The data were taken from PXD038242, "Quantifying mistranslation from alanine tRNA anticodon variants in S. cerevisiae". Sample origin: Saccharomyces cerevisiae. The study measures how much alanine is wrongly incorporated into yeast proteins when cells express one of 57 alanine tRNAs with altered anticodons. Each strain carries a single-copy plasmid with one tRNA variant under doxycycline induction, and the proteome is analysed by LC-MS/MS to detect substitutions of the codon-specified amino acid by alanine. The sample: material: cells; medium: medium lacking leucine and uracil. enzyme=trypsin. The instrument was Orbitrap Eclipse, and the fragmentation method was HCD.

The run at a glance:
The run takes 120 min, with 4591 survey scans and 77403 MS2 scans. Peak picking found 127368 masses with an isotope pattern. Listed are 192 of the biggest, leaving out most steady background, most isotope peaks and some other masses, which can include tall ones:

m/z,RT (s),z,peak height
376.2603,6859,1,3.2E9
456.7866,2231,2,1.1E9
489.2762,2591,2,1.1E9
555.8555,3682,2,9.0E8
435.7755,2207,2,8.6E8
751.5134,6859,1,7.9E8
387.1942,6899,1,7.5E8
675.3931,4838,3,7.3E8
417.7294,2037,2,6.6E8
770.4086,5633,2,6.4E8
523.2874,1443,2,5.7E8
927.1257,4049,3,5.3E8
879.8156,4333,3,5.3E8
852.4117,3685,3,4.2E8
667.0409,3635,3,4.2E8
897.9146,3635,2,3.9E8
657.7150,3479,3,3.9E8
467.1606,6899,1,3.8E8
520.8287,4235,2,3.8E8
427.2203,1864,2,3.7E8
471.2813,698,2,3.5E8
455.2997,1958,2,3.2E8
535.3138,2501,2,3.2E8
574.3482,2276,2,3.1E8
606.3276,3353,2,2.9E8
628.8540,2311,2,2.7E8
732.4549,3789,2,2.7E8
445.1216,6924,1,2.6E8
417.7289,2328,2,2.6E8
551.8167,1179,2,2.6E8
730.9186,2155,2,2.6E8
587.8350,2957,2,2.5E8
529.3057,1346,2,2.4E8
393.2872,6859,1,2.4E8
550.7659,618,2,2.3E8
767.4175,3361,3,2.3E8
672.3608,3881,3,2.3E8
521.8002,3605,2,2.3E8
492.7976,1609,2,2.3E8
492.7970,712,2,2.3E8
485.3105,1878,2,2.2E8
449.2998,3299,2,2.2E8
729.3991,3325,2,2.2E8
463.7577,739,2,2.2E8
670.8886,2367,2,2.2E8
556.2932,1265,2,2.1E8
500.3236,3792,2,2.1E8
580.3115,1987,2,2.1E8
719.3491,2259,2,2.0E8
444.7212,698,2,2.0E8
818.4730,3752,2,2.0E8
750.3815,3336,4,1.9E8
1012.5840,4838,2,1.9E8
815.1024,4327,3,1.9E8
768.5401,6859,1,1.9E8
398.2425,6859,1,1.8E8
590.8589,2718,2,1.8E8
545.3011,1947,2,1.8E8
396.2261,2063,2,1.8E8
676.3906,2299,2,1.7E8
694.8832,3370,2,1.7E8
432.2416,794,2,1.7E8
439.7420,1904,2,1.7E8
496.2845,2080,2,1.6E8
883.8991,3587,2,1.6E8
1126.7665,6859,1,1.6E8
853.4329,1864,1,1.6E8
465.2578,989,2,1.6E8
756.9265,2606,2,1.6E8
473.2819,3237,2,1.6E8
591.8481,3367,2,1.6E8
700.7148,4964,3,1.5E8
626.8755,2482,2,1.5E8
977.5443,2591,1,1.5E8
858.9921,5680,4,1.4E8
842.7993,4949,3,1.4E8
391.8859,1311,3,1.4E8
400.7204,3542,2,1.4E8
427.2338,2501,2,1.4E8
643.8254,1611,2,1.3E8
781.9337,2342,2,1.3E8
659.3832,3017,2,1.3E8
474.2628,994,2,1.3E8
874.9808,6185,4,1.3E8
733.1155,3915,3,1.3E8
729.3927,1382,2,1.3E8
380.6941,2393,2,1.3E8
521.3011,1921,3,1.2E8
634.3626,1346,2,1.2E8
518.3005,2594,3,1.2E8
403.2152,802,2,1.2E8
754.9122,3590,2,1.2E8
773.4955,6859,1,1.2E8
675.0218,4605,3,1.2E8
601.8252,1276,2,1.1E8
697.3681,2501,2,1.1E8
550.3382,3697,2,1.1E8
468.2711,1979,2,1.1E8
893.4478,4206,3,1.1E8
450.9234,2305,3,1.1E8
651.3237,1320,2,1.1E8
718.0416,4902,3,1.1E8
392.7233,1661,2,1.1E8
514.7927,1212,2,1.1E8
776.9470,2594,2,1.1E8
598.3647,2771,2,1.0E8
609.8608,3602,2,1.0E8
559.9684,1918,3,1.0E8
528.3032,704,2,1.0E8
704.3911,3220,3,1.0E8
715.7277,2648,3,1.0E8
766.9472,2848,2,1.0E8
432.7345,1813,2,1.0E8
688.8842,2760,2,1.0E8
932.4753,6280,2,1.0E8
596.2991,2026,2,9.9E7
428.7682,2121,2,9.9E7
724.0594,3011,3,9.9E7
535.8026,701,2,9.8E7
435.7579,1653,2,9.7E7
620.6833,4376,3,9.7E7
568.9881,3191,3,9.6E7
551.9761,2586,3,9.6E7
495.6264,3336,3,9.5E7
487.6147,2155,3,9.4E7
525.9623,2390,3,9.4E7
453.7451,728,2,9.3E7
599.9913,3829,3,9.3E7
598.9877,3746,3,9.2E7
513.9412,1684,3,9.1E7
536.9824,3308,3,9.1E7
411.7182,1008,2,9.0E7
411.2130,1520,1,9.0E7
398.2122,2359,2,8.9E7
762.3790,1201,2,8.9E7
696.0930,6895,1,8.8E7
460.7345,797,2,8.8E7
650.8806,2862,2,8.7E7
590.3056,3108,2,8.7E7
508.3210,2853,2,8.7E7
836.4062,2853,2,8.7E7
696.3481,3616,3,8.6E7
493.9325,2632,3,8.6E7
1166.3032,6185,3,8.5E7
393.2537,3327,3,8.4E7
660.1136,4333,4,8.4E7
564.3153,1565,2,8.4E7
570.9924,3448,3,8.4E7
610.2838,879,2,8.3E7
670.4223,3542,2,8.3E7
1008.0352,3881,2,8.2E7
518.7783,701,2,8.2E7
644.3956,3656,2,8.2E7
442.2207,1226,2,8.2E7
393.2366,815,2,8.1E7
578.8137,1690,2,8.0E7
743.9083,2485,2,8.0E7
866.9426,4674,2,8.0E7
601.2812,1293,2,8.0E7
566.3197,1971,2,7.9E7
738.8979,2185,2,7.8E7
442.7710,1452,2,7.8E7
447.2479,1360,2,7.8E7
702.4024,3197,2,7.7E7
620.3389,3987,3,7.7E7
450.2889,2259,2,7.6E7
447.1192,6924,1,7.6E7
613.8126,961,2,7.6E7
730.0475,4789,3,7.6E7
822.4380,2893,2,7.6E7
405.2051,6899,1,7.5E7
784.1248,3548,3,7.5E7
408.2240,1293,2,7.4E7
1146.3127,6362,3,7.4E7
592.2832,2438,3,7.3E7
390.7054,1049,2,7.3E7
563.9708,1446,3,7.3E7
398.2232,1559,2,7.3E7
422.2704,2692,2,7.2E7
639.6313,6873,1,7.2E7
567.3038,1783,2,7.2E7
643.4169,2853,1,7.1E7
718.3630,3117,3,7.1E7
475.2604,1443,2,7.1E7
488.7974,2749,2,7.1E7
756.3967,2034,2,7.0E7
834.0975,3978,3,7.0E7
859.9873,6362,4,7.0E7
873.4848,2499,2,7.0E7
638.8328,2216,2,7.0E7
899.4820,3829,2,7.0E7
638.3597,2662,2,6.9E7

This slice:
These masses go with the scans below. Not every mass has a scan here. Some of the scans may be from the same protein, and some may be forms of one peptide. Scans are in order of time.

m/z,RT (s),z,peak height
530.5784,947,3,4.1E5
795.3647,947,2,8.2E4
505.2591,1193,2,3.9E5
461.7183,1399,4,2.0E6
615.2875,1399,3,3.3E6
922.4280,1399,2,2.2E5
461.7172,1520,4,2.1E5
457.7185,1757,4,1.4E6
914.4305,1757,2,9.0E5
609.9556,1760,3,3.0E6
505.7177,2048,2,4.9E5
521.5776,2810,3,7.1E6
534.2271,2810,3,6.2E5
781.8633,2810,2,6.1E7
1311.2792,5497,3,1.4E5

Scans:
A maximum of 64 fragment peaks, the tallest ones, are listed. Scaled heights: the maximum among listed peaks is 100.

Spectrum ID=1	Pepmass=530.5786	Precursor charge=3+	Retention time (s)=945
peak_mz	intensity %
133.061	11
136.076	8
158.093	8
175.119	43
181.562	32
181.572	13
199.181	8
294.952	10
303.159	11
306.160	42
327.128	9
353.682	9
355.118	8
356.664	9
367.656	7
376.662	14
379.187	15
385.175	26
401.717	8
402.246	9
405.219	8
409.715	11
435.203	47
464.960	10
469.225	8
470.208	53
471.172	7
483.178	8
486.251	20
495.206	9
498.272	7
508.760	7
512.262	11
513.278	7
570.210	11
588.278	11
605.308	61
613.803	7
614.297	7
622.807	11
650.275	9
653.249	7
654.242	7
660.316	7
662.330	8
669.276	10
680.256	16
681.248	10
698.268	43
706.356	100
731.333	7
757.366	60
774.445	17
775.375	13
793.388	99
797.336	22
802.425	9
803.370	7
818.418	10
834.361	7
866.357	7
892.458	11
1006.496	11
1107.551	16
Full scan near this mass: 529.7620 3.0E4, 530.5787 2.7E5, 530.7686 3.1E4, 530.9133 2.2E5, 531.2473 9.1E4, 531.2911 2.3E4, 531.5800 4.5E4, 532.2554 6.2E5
What each peak is:
y1+ +R: 175.119
y2+ +M: 306.160
y3+ +E: 435.203
y4+ +K(+42.01): 605.308
y4++: 303.159
y5+ +T: 706.356
y5++: 353.682
y6+ +S: 793.388
y7+ +V: 892.458
y8+ +N: 1006.496
y9+ +T: 1107.551
y10++ +H: 622.807
y12++ +GC(+57.02): 731.333
b5+: 483.178
b7+ +TN: 698.268
b8+ +V: 797.336
y4-NH3+: 588.278
y6-H2O+: 775.375
y10-H2O++: 613.803
y10-NH3++: 614.297
b7-H2O+: 680.256
b7-NH3+: 681.248
b9-H2O+: 866.357
a3+: 158.093
int GC(+57.02)H: 355.118
Proposed sequence: GAGC(+57.02)HTNVSTK(+42.01)EMR, near certain, 99%

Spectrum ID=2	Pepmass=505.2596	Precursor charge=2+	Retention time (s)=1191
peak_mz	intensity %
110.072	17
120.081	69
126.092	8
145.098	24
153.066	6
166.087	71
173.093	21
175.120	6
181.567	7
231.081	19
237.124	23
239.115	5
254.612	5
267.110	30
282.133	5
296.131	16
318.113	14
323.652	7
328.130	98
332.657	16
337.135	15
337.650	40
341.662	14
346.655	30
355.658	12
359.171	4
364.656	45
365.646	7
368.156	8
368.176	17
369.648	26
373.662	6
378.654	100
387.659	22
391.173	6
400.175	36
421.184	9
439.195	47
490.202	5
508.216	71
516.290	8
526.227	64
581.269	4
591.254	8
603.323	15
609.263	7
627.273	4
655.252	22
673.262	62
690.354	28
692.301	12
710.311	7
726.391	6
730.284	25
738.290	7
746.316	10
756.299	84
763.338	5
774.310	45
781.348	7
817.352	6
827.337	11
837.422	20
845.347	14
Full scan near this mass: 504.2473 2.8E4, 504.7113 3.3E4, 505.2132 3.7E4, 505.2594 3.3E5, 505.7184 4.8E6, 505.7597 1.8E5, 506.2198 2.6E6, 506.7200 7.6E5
What each peak is:
y1+ +R: 175.120
y5+: 516.290
y6+ +S: 603.323
y7+ +S: 690.354
y8+ +F: 837.422
b2+ +TA: 173.093
a2+: 145.098
imm(F): 120.081
Proposed sequence: TAFSSGVANR, very likely, 85%

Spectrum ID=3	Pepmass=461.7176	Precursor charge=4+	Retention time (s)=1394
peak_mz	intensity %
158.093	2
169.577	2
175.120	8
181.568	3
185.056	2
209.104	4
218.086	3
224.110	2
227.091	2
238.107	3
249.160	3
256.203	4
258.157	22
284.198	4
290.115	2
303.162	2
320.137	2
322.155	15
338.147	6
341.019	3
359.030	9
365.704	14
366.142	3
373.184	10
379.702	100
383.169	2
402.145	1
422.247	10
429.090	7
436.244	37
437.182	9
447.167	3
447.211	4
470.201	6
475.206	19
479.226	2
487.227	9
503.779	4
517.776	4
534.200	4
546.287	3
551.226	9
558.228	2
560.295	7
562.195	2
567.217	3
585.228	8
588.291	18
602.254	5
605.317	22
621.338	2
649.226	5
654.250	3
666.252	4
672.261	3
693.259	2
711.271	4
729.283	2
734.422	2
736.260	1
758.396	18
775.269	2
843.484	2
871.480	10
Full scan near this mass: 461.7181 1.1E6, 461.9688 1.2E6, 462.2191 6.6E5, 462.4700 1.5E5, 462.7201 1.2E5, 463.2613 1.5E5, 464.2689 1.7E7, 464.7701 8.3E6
What each peak is:
y1+ +R: 175.120
y2+ +M(+15.99): 322.155
y3+ +D: 437.182
y4+ +N: 551.226
y5+ +D: 666.252
b2+ +HA: 209.104
b3+ +E: 338.147
b3++: 169.577
b4+ +H: 475.206
b4++: 238.107
b5+ +I: 588.291
b6+ +K(+42.01): 758.396
b6++: 379.702
b7+ +L: 871.480
b7++: 436.244
b8++ +Y: 517.776
b9++ +G: 546.287
y1-NH3+: 158.093
y2-CH4SO+: 258.157
y3-CH4SO+: 373.184
y4-CH4SO+: 487.227
y4-NH3+: 534.200
y5-CH4SO+: 602.254
y5-NH3+: 649.226
y6-NH3+: 736.260
b3-H2O+: 320.137
a4+: 447.211
a5+: 560.295
a7+: 843.484
int IK(+42.01)-CO: 256.203
int IK(+42.01): 284.198
Proposed sequence: HAEHIK(+42.01)LYGSDNDM(+15.99)R, near certain, 99%

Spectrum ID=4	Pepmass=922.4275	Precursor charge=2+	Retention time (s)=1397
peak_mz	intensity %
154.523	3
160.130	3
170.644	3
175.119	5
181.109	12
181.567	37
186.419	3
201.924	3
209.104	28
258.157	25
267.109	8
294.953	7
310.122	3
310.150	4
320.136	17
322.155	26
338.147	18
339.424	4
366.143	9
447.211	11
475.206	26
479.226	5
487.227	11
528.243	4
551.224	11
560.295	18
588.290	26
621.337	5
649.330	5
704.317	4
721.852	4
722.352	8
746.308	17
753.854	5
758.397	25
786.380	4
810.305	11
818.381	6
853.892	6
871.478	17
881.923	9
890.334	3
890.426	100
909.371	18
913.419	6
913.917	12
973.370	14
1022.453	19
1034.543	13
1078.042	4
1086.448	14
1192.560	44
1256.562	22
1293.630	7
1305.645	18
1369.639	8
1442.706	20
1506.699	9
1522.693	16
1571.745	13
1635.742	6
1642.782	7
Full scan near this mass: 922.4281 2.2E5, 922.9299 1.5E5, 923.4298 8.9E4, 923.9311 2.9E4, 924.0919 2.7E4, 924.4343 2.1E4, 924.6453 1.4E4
Same neutral mass as scan 3, at another charge and at about the same time. The peaks in common include that scan's b3+, b4+, b5+, b6+, b7+, y1+, y2+ and y4+.
What each peak is:
y1+ +R: 175.119
y2+ +M(+15.99): 322.155
y4+ +ND: 551.224
y7+ +GSD: 810.305
y8+ +Y: 973.370
y9+ +L: 1086.448
y10+ +K(+42.01): 1256.562
y11+ +I: 1369.639
y12+ +H: 1506.699
y12++: 753.854
y13+ +E: 1635.742
y13++: 818.381
y14++ +A: 853.892
b2+ +HA: 209.104
b3+ +E: 338.147
b4+ +H: 475.206
b5+ +I: 588.290
b6+ +K(+42.01): 758.397
b7+ +L: 871.478
b8+ +Y: 1034.543
b11+ +GSD: 1293.630
b13+ +ND: 1522.693
y2-CH4SO+: 258.157
y4-CH4SO+: 487.227
y7-CH4SO+: 746.308
y8-CH4SO+: 909.371
y9-CH4SO+: 1022.453
y10-CH4SO+: 1192.560
y11-CH4SO+: 1305.645
y12-CH4SO+: 1442.706
y12-CH4SO++: 721.852
y13-CH4SO+: 1571.745
y13-CH4SO++: 786.380
y14-CH4SO+: 1642.782
b3-H2O+: 320.136
a2+: 181.109
a3+: 310.150
a4+: 447.211
a5+: 560.295
parent-CH4SO++: 890.426
parent-H2O++: 913.419
parent-NH3++: 913.917
int EH: 267.109
Proposed sequence: HAEHIK(+42.01)LYGSDNDM(+15.99)R, near certain, 99%

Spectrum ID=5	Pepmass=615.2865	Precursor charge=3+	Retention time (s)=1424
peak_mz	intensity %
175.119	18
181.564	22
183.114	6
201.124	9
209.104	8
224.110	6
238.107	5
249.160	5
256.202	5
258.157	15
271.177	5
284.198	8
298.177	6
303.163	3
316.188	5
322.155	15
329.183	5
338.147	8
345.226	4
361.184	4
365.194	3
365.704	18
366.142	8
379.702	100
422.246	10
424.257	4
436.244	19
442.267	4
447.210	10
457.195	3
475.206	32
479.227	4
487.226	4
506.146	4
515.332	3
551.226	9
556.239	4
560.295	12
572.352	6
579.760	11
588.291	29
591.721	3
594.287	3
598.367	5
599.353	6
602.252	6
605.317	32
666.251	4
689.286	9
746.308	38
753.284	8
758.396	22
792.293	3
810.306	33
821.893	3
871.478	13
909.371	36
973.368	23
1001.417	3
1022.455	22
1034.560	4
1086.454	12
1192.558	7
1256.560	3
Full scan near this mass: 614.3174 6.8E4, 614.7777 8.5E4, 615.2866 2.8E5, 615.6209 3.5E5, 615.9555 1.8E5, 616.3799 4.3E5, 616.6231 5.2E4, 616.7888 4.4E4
Same neutral mass as scan 4, at another charge and at about the same time. The peaks in common include scan 4's b7+, y1+, y2+, y4+, y7+, y8+, y9+ and y10+.
What each peak is:
y1+ +R: 175.119
y2+ +M(+15.99): 322.155
y4+ +ND: 551.226
y5+ +D: 666.251
y6+ +S: 753.284
y7+ +G: 810.306
y8+ +Y: 973.368
y9+ +L: 1086.454
y10+ +K(+42.01): 1256.560
b2+ +HA: 209.104
b3+ +E: 338.147
b4+ +H: 475.206
b4++: 238.107
b5+ +I: 588.291
b6+ +K(+42.01): 758.396
b6++: 379.702
b7+ +L: 871.478
b7++: 436.244
y2-CH4SO+: 258.157
y4-CH4SO+: 487.226
y5-CH4SO+: 602.252
y6-CH4SO+: 689.286
y7-CH4SO+: 746.308
y7-H2O+: 792.293
y8-CH4SO+: 909.371
y9-CH4SO+: 1022.455
y10-CH4SO+: 1192.558
b4-H2O+: 457.195
a4+: 447.210
a5+: 560.295
int IK(+42.01)-CO: 256.202
int IK(+42.01): 284.198
Proposed sequence: HAEHIK(+42.01)LYGSDNDM(+15.99)R, near certain, 99%

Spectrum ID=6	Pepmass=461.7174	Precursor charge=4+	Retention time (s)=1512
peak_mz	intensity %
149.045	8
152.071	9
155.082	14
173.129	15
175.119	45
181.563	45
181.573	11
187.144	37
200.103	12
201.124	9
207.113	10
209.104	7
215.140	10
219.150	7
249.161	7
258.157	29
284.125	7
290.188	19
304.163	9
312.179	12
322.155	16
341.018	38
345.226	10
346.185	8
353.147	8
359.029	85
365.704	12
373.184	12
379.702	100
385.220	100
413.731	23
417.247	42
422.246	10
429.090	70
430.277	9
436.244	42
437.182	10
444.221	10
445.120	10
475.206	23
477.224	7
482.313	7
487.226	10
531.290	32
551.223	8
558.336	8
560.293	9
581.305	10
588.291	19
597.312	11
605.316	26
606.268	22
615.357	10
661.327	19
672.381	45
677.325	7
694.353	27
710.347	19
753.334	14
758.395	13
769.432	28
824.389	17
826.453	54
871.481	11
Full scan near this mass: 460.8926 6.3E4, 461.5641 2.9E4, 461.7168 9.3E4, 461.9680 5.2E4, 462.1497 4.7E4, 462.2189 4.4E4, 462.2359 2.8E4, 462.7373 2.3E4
Same neutral mass as scan 4, at another charge, but 2 min later. Recurring here: that scan's b2+, b4+, b5+, b6+, b7+, y1+, y2+ and y4+.
What each peak is:
y1+ +R: 175.119
y2+ +M(+15.99): 322.155
y3+ +D: 437.182
y4+ +N: 551.223
b2+ +HA: 209.104
b4+ +EH: 475.206
b5+ +I: 588.291
b6+ +K(+42.01): 758.395
b6++: 379.702
b7+ +L: 871.481
b7++: 436.244
y2-CH4SO+: 258.157
y3-CH4SO+: 373.184
y4-CH4SO+: 487.226
b13-NH3++: 753.334
a5+: 560.293
Proposed sequence: HAEHIK(+42.01)LYGSDNDM(+15.99)R, near certain, 99%

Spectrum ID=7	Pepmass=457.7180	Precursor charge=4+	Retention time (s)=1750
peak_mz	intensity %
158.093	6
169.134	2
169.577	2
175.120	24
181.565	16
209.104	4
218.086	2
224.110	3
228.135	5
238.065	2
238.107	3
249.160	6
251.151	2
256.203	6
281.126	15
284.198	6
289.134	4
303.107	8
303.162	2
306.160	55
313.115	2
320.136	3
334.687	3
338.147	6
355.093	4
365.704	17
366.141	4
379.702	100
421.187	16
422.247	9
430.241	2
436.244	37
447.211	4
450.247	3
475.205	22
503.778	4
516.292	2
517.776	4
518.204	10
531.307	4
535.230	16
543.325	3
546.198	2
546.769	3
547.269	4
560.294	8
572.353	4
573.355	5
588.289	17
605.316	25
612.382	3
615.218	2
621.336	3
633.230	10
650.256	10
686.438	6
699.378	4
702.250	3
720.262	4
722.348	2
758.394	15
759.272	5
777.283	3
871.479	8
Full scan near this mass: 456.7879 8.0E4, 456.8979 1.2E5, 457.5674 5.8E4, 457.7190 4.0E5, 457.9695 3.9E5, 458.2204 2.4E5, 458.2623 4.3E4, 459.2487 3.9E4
Against scan 5, the neutral mass is about 15.99 Da lighter. The peaks in common include scan 5's b4+, b4++, b5+, b6+, b6++, b7+, b7++ and y1+. Shifted by that mass: that scan's y2+ to 306.160, y4+ to 535.230, y5+ to 650.256.
What each peak is:
y1+ +R: 175.120
y2+ +M: 306.160
y3+ +D: 421.187
y4+ +N: 535.230
y5+ +D: 650.256
b2+ +HA: 209.104
b3+ +E: 338.147
b3++: 169.577
b4+ +H: 475.205
b4++: 238.107
b5+ +I: 588.289
b6+ +K(+42.01): 758.394
b6++: 379.702
b7+ +L: 871.479
b7++: 436.244
b8++ +Y: 517.776
y1-NH3+: 158.093
y2-NH3+: 289.134
y4-NH3+: 518.204
y5-NH3+: 633.230
y6-NH3+: 720.262
y7-NH3+: 777.283
b3-H2O+: 320.136
a4+: 447.211
a5+: 560.294
int HI: 251.151
int IK(+42.01)-CO: 256.203
int IK(+42.01): 284.198
Proposed sequence: HAEHIK(+42.01)LYGSDNDMR, near certain, 99%

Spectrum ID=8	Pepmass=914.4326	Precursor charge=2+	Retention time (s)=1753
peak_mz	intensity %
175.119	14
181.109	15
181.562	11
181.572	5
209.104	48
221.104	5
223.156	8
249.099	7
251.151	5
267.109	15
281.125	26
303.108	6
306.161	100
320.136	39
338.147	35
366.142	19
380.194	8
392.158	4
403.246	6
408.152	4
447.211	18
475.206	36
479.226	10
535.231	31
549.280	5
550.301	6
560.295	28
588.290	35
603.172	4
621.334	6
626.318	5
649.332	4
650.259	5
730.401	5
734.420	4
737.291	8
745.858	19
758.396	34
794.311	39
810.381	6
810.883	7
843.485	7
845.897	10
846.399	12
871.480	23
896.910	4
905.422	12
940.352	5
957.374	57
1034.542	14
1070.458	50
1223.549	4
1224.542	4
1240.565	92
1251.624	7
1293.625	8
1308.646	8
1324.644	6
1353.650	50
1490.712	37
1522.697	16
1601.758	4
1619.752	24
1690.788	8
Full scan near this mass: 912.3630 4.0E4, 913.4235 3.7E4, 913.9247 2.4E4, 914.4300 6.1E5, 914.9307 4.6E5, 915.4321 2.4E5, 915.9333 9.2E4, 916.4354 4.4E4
The same neutral mass as scan 7, at another charge and at about the same time. Recurring here: scan 7's b4+, b5+, b6+, b7+, y1+, y2+, y4+ and y5+.
What each peak is:
y1+ +R: 175.119
y2+ +M: 306.161
y4+ +ND: 535.231
y5+ +D: 650.259
y6+ +S: 737.291
y7+ +G: 794.311
y8+ +Y: 957.374
y9+ +L: 1070.458
y10+ +K(+42.01): 1240.565
y11+ +I: 1353.650
y12+ +H: 1490.712
y12++: 745.858
y13+ +E: 1619.752
y13++: 810.381
y14+ +A: 1690.788
y14++: 845.897
b2+ +HA: 209.104
b3+ +E: 338.147
b4+ +H: 475.206
b5+ +I: 588.290
b6+ +K(+42.01): 758.396
b7+ +L: 871.480
b8+ +Y: 1034.542
b11+ +GSD: 1293.625
b13+ +ND: 1522.697
y8-NH3+: 940.352
y10-NH3+: 1223.549
b3-H2O+: 320.136
a2+: 181.109
a4+: 447.211
a5+: 560.295
a6+: 730.401
a7+: 843.485
parent-H2O++: 905.422
int HI-CO: 223.156
int EH-H2O: 249.099
int HI: 251.151
int EH: 267.109
int EHI: 380.194
int EHIK(+42.01): 550.301
y13++ isotope: 810.883
y14++ isotope: 846.399
y10-NH3+ isotope: 1224.542
Proposed sequence: HAEHIK(+42.01)LYGSDNDMR, near certain, 99%

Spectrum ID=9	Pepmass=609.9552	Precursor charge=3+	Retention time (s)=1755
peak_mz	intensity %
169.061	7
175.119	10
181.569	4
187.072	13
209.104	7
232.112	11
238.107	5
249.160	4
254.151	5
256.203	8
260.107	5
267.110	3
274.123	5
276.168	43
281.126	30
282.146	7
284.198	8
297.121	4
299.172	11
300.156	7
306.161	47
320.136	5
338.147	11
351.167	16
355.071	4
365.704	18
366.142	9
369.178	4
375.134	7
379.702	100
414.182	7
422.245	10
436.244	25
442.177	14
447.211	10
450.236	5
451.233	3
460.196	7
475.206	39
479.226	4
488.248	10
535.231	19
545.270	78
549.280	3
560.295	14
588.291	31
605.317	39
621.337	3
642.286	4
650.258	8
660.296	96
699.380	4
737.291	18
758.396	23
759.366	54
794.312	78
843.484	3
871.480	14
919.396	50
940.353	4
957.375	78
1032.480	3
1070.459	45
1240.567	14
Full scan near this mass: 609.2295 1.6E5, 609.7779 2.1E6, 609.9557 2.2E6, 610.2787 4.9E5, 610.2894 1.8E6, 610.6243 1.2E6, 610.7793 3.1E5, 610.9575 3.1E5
Same neutral mass as scan 7, in a different charge state and at about the same time. The peaks in common include scan 7's b6+, b6++, b7+, b7++, y1+, y2+, y4+ and y5+.
What each peak is:
y1+ +R: 175.119
y2+ +M: 306.161
y4+ +ND: 535.231
y5+ +D: 650.258
y6+ +S: 737.291
y7+ +G: 794.312
y8+ +Y: 957.375
y9+ +L: 1070.459
y10+ +K(+42.01): 1240.567
b2+ +HA: 209.104
b3+ +E: 338.147
b4+ +H: 475.206
b4++: 238.107
b5+ +I: 588.291
b6+ +K(+42.01): 758.396
b6++: 379.702
b7+ +L: 871.480
b7++: 436.244
y8-NH3+: 940.353
b3-H2O+: 320.136
a4+: 447.211
a5+: 560.295
a7+: 843.484
int IK(+42.01)-CO: 256.203
int EH: 267.110
int IK(+42.01): 284.198
int AEHI: 451.233
Proposed sequence: HAEHIK(+42.01)LYGSDNDMR, near certain, 99%

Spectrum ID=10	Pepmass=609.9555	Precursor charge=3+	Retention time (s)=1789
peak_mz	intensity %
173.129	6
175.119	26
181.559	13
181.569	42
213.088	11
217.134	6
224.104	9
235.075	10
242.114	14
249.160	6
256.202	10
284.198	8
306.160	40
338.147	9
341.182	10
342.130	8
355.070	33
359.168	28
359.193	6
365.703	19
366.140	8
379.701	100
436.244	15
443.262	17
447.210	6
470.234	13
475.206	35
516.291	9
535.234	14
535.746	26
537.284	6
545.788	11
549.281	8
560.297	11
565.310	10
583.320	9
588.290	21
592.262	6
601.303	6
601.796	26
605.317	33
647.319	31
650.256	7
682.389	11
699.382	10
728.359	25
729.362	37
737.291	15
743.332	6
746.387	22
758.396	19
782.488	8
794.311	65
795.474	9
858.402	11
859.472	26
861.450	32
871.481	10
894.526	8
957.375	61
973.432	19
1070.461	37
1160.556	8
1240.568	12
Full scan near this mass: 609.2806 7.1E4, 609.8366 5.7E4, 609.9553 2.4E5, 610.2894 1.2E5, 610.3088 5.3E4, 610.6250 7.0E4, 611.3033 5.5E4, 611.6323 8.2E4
The same precursor as scan 9. Shared peaks include scan 9's y2+, y4+, y5+, y6+, y7+, y8+, y9+ and y10+.
What each peak is:
y1+ +R: 175.119
y2+ +M: 306.160
y4+ +ND: 535.234
y5+ +D: 650.256
y6+ +S: 737.291
y7+ +G: 794.311
y8+ +Y: 957.375
y9+ +L: 1070.461
y10+ +K(+42.01): 1240.568
b3+ +HAE: 338.147
b4+ +H: 475.206
b5+ +I: 588.290
b6+ +K(+42.01): 758.396
b6++: 379.701
b7+ +L: 871.481
b7++: 436.244
b11++: 647.319
b9-H2O++: 537.284
a4+: 447.210
a5+: 560.297
int IK(+42.01)-CO: 256.202
int IK(+42.01): 284.198
Proposed sequence: HAEHIK(+42.01)LYGSDNDMR, near certain, 99%

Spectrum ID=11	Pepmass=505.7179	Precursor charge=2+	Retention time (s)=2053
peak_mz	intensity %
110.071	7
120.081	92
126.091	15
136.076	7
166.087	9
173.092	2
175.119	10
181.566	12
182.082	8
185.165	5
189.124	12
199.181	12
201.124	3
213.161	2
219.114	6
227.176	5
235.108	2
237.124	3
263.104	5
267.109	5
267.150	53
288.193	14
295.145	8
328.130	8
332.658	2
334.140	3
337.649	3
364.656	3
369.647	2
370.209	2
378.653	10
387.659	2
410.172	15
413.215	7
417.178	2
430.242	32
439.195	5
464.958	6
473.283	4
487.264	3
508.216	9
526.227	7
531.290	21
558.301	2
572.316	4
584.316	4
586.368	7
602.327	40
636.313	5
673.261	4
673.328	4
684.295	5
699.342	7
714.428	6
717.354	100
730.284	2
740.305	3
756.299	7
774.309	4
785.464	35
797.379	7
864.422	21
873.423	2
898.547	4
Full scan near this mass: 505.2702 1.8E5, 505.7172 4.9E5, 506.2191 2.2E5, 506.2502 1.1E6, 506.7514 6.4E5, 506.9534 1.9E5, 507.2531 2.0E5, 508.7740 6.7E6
What each peak is:
y1+ +F: 166.087
y2+ +A: 237.124
b2+ +HE: 267.109
b4+ +TA: 439.195
b5+ +S: 526.227
b6+ +M(+15.99): 673.261
b7+ +T: 774.309
b7++: 387.659
y2-H2O+: 219.114
b5-H2O+: 508.216
b6-H2O++: 328.130
b7-H2O+: 756.299
b7-H2O++: 378.653
imm(H): 110.071
imm(F): 120.081
Proposed sequence: HETASM(+15.99)TAF, very likely, 85%

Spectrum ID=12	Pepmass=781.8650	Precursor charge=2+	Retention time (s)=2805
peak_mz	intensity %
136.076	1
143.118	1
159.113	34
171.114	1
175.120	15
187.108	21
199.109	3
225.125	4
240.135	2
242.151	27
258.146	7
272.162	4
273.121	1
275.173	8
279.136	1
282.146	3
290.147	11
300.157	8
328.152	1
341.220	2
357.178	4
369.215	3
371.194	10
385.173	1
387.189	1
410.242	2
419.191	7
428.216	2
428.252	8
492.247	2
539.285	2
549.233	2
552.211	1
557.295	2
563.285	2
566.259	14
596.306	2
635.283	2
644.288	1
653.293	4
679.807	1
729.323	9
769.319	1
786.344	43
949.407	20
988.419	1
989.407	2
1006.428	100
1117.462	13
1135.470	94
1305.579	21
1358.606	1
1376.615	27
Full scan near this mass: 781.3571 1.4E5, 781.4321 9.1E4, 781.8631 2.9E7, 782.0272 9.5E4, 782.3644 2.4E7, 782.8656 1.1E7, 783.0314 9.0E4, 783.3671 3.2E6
What each peak is:
y1+ +R: 175.120
y2+ +D: 290.147
y3+ +E: 419.191
y4+ +F: 566.259
y5+ +Y: 729.323
y6+ +G: 786.344
y7+ +Y: 949.407
y8+ +G: 1006.428
y9+ +E: 1135.470
y10+ +K(+42.01): 1305.579
y10++: 653.293
y11+ +A: 1376.615
b2+ +SV: 187.108
b3+ +A: 258.146
b4+ +K(+42.01): 428.252
b5+ +E: 557.295
y2-NH3+: 273.121
y4-NH3+: 549.233
y6-NH3+: 769.319
y8-H2O+: 988.419
y8-NH3+: 989.407
y9-H2O+: 1117.462
y10-H2O++: 644.288
y11-H2O+: 1358.606
y11-H2O++: 679.807
b3-H2O+: 240.135
b4-H2O+: 410.242
b5-H2O+: 539.285
b6-H2O+: 596.306
a2+: 159.113
int VA: 171.114
int AK(+42.01): 242.151
int K(+42.01)E-CO: 272.162
int K(+42.01)E-H2O: 282.146
int K(+42.01)E: 300.157
int VAK(+42.01): 341.220
int K(+42.01)EG: 357.178
int AK(+42.01)E: 371.194
int AK(+42.01)EG: 428.216
imm(Y): 136.076
imm(K(ac)): 143.118
Proposed sequence: SVAK(+42.01)EGYGYFEDR, near certain, 99%

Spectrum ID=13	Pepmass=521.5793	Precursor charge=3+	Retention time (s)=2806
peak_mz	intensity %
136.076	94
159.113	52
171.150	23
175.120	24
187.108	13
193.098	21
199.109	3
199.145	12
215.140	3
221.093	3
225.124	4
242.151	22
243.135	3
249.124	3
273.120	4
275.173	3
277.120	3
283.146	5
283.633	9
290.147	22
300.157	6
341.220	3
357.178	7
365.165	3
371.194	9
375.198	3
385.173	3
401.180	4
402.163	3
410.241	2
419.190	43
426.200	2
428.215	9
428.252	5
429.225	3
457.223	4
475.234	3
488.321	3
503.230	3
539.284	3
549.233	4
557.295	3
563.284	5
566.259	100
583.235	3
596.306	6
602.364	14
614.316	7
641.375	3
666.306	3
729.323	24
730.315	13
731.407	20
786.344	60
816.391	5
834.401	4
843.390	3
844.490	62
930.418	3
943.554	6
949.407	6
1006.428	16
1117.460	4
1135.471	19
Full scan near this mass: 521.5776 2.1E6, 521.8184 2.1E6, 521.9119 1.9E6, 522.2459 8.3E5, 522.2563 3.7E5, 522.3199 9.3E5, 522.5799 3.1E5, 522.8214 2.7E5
Same neutral mass as scan 12, in a different charge state and at about the same time. Recurring here: scan 12's y2+, y3+, y4+, y5+, y6+, y7+, y8+ and y9+.
What each peak is:
y1+ +R: 175.120
y2+ +D: 290.147
y3+ +E: 419.190
y4+ +F: 566.259
y4++: 283.633
y5+ +Y: 729.323
y5++: 365.165
y6+ +G: 786.344
y7+ +Y: 949.407
y8+ +G: 1006.428
y9+ +E: 1135.471
b2+ +SV: 187.108
b4+ +AK(+42.01): 428.252
b5+ +E: 557.295
b6+ +G: 614.316
b8+ +YG: 834.401
y2-NH3+: 273.120
y3-H2O+: 401.180
y3-NH3+: 402.163
y4-NH3+: 549.233
y9-H2O+: 1117.460
b4-H2O+: 410.241
b5-H2O+: 539.284
b6-H2O+: 596.306
b8-H2O+: 816.391
a2+: 159.113
int GY-CO: 193.098
int GY: 221.093
int AK(+42.01): 242.151
int FE-CO: 249.124
int FE: 277.120
int K(+42.01)E: 300.157
int VAK(+42.01): 341.220
int K(+42.01)EG: 357.178
int AK(+42.01)E: 371.194
int AK(+42.01)EG: 428.215
imm(Y): 136.076
Proposed sequence: SVAK(+42.01)EGYGYFEDR, near certain, 98%
Likely also present: VVLENSIIR, 2+, precursor 521.82. Ions: b2+ 199.145, y4+ 488.321, y5+ 602.364, y6+ 731.407, y7+ 844.490, y8+ 943.554

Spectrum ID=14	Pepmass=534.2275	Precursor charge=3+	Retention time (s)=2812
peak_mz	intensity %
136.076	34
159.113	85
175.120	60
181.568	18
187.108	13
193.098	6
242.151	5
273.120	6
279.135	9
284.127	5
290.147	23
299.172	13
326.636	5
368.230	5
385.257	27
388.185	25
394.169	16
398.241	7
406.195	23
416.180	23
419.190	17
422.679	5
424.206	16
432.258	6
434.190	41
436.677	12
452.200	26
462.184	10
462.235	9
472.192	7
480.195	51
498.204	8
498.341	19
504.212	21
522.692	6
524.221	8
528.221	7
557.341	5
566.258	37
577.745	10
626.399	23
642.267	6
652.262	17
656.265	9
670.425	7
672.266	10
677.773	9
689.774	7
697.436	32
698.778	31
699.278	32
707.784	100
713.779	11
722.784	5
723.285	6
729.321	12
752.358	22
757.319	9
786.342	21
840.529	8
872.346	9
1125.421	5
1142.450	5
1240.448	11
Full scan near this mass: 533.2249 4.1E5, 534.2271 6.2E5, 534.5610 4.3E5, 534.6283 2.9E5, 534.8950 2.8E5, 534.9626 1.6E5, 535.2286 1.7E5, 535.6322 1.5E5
What each peak is: none made
Proposed sequence: no confident match

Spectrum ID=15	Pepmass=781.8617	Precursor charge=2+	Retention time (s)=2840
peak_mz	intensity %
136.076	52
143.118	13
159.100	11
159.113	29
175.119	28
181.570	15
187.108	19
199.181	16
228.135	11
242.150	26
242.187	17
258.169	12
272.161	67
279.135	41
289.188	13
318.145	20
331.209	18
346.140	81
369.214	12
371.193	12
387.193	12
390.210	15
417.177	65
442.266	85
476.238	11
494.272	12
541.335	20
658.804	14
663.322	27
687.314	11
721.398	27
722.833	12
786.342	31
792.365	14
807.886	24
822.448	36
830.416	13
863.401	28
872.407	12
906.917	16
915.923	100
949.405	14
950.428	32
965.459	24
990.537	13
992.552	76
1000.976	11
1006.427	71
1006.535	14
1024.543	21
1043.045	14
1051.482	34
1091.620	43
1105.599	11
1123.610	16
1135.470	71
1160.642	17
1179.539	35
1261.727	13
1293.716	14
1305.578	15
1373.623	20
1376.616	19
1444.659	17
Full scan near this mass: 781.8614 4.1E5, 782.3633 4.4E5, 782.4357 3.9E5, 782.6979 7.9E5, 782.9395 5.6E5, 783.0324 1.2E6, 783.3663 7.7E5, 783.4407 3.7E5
The same precursor as scan 12. Recurring here: that scan's b2+, y1+, y6+, y7+, y8+, y9+, y10+ and y11+.
What each peak is:
y1+ +R: 175.119
y6+: 786.342
y7+ +Y: 949.405
y8+ +G: 1006.427
y9+ +E: 1135.470
y10+ +K(+42.01): 1305.578
y11+ +A: 1376.616
b2+ +SV: 187.108
a2+: 159.113
int AK(+42.01)E: 371.193
imm(Y): 136.076
imm(K(ac)): 143.118
Proposed sequence: SVAK(+42.01)EGYGYFEDR, near certain, 99%

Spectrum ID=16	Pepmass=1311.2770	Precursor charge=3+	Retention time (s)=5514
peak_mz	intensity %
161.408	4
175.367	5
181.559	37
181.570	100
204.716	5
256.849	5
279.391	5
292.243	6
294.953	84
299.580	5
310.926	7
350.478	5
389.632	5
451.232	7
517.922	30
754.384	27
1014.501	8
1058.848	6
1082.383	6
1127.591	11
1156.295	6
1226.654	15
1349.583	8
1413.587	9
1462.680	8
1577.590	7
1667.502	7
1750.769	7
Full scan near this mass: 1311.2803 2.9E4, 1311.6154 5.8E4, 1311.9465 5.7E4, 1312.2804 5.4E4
What each peak is:
y3+ +FER: 451.232
y11+: 1413.587
b7+: 754.384
b9+ +PY: 1014.501
b10+ +L: 1127.591
b11+ +V: 1226.654
y12-CH4SO+: 1462.680
y15-CH4SO+: 1750.769
Proposed sequence: RPASNIDPYLVTGIMC(+57.02)ETVC(+57.02)GAIDNADM(+15.99)TK(+42.01)EFER, toss-up, 50%; alternatively RPASNIDPYLVTGIM(+15.99)C(+57.02)ETVC(+57.02)GAIDNADMTK(+42.01)EFER, long shot, 10%
These differ only in where the modification sits.

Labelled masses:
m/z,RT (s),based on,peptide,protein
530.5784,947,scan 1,GAGC(+57.02)HTNVSTK(+42.01)EMR,GLN1
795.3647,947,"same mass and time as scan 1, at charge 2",GAGC(+57.02)HTNVSTK(+42.01)EMR,GLN1
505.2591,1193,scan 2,TAFSSGVANR,GLN1
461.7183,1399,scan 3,HAEHIK(+42.01)LYGSDNDM(+15.99)R,GLN1
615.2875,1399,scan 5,HAEHIK(+42.01)LYGSDNDM(+15.99)R,GLN1
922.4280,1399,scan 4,HAEHIK(+42.01)LYGSDNDM(+15.99)R,GLN1
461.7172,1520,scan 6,HAEHIK(+42.01)LYGSDNDM(+15.99)R,GLN1
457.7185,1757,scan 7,HAEHIK(+42.01)LYGSDNDMR,GLN1
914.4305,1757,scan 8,HAEHIK(+42.01)LYGSDNDMR,GLN1
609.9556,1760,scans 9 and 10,HAEHIK(+42.01)LYGSDNDMR,GLN1
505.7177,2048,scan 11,HETASM(+15.99)TAF,GLN1
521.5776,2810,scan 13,SVAK(+42.01)EGYGYFEDR,GLN1
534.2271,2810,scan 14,not assigned,-
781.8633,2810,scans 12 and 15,SVAK(+42.01)EGYGYFEDR,GLN1
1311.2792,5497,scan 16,RPASNIDPYLVTGIMC(+57.02)ETVC(+57.02)GAIDNADM(+15.99)TK(+42.01)EFER (uncertain),"GLN1, if the peptide is right"

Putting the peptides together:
- Scans 1, 2, 3, 4, 5, 6, 7, 8, 9, 10, 11, 12, 13 and 15: 5 peptides of Glutamine synthetase (GLN1, P32288). These scans cover residues 246-259, 278-292, 297-312 and 321-333 of its 370 residues. Scan 16 may belong here too.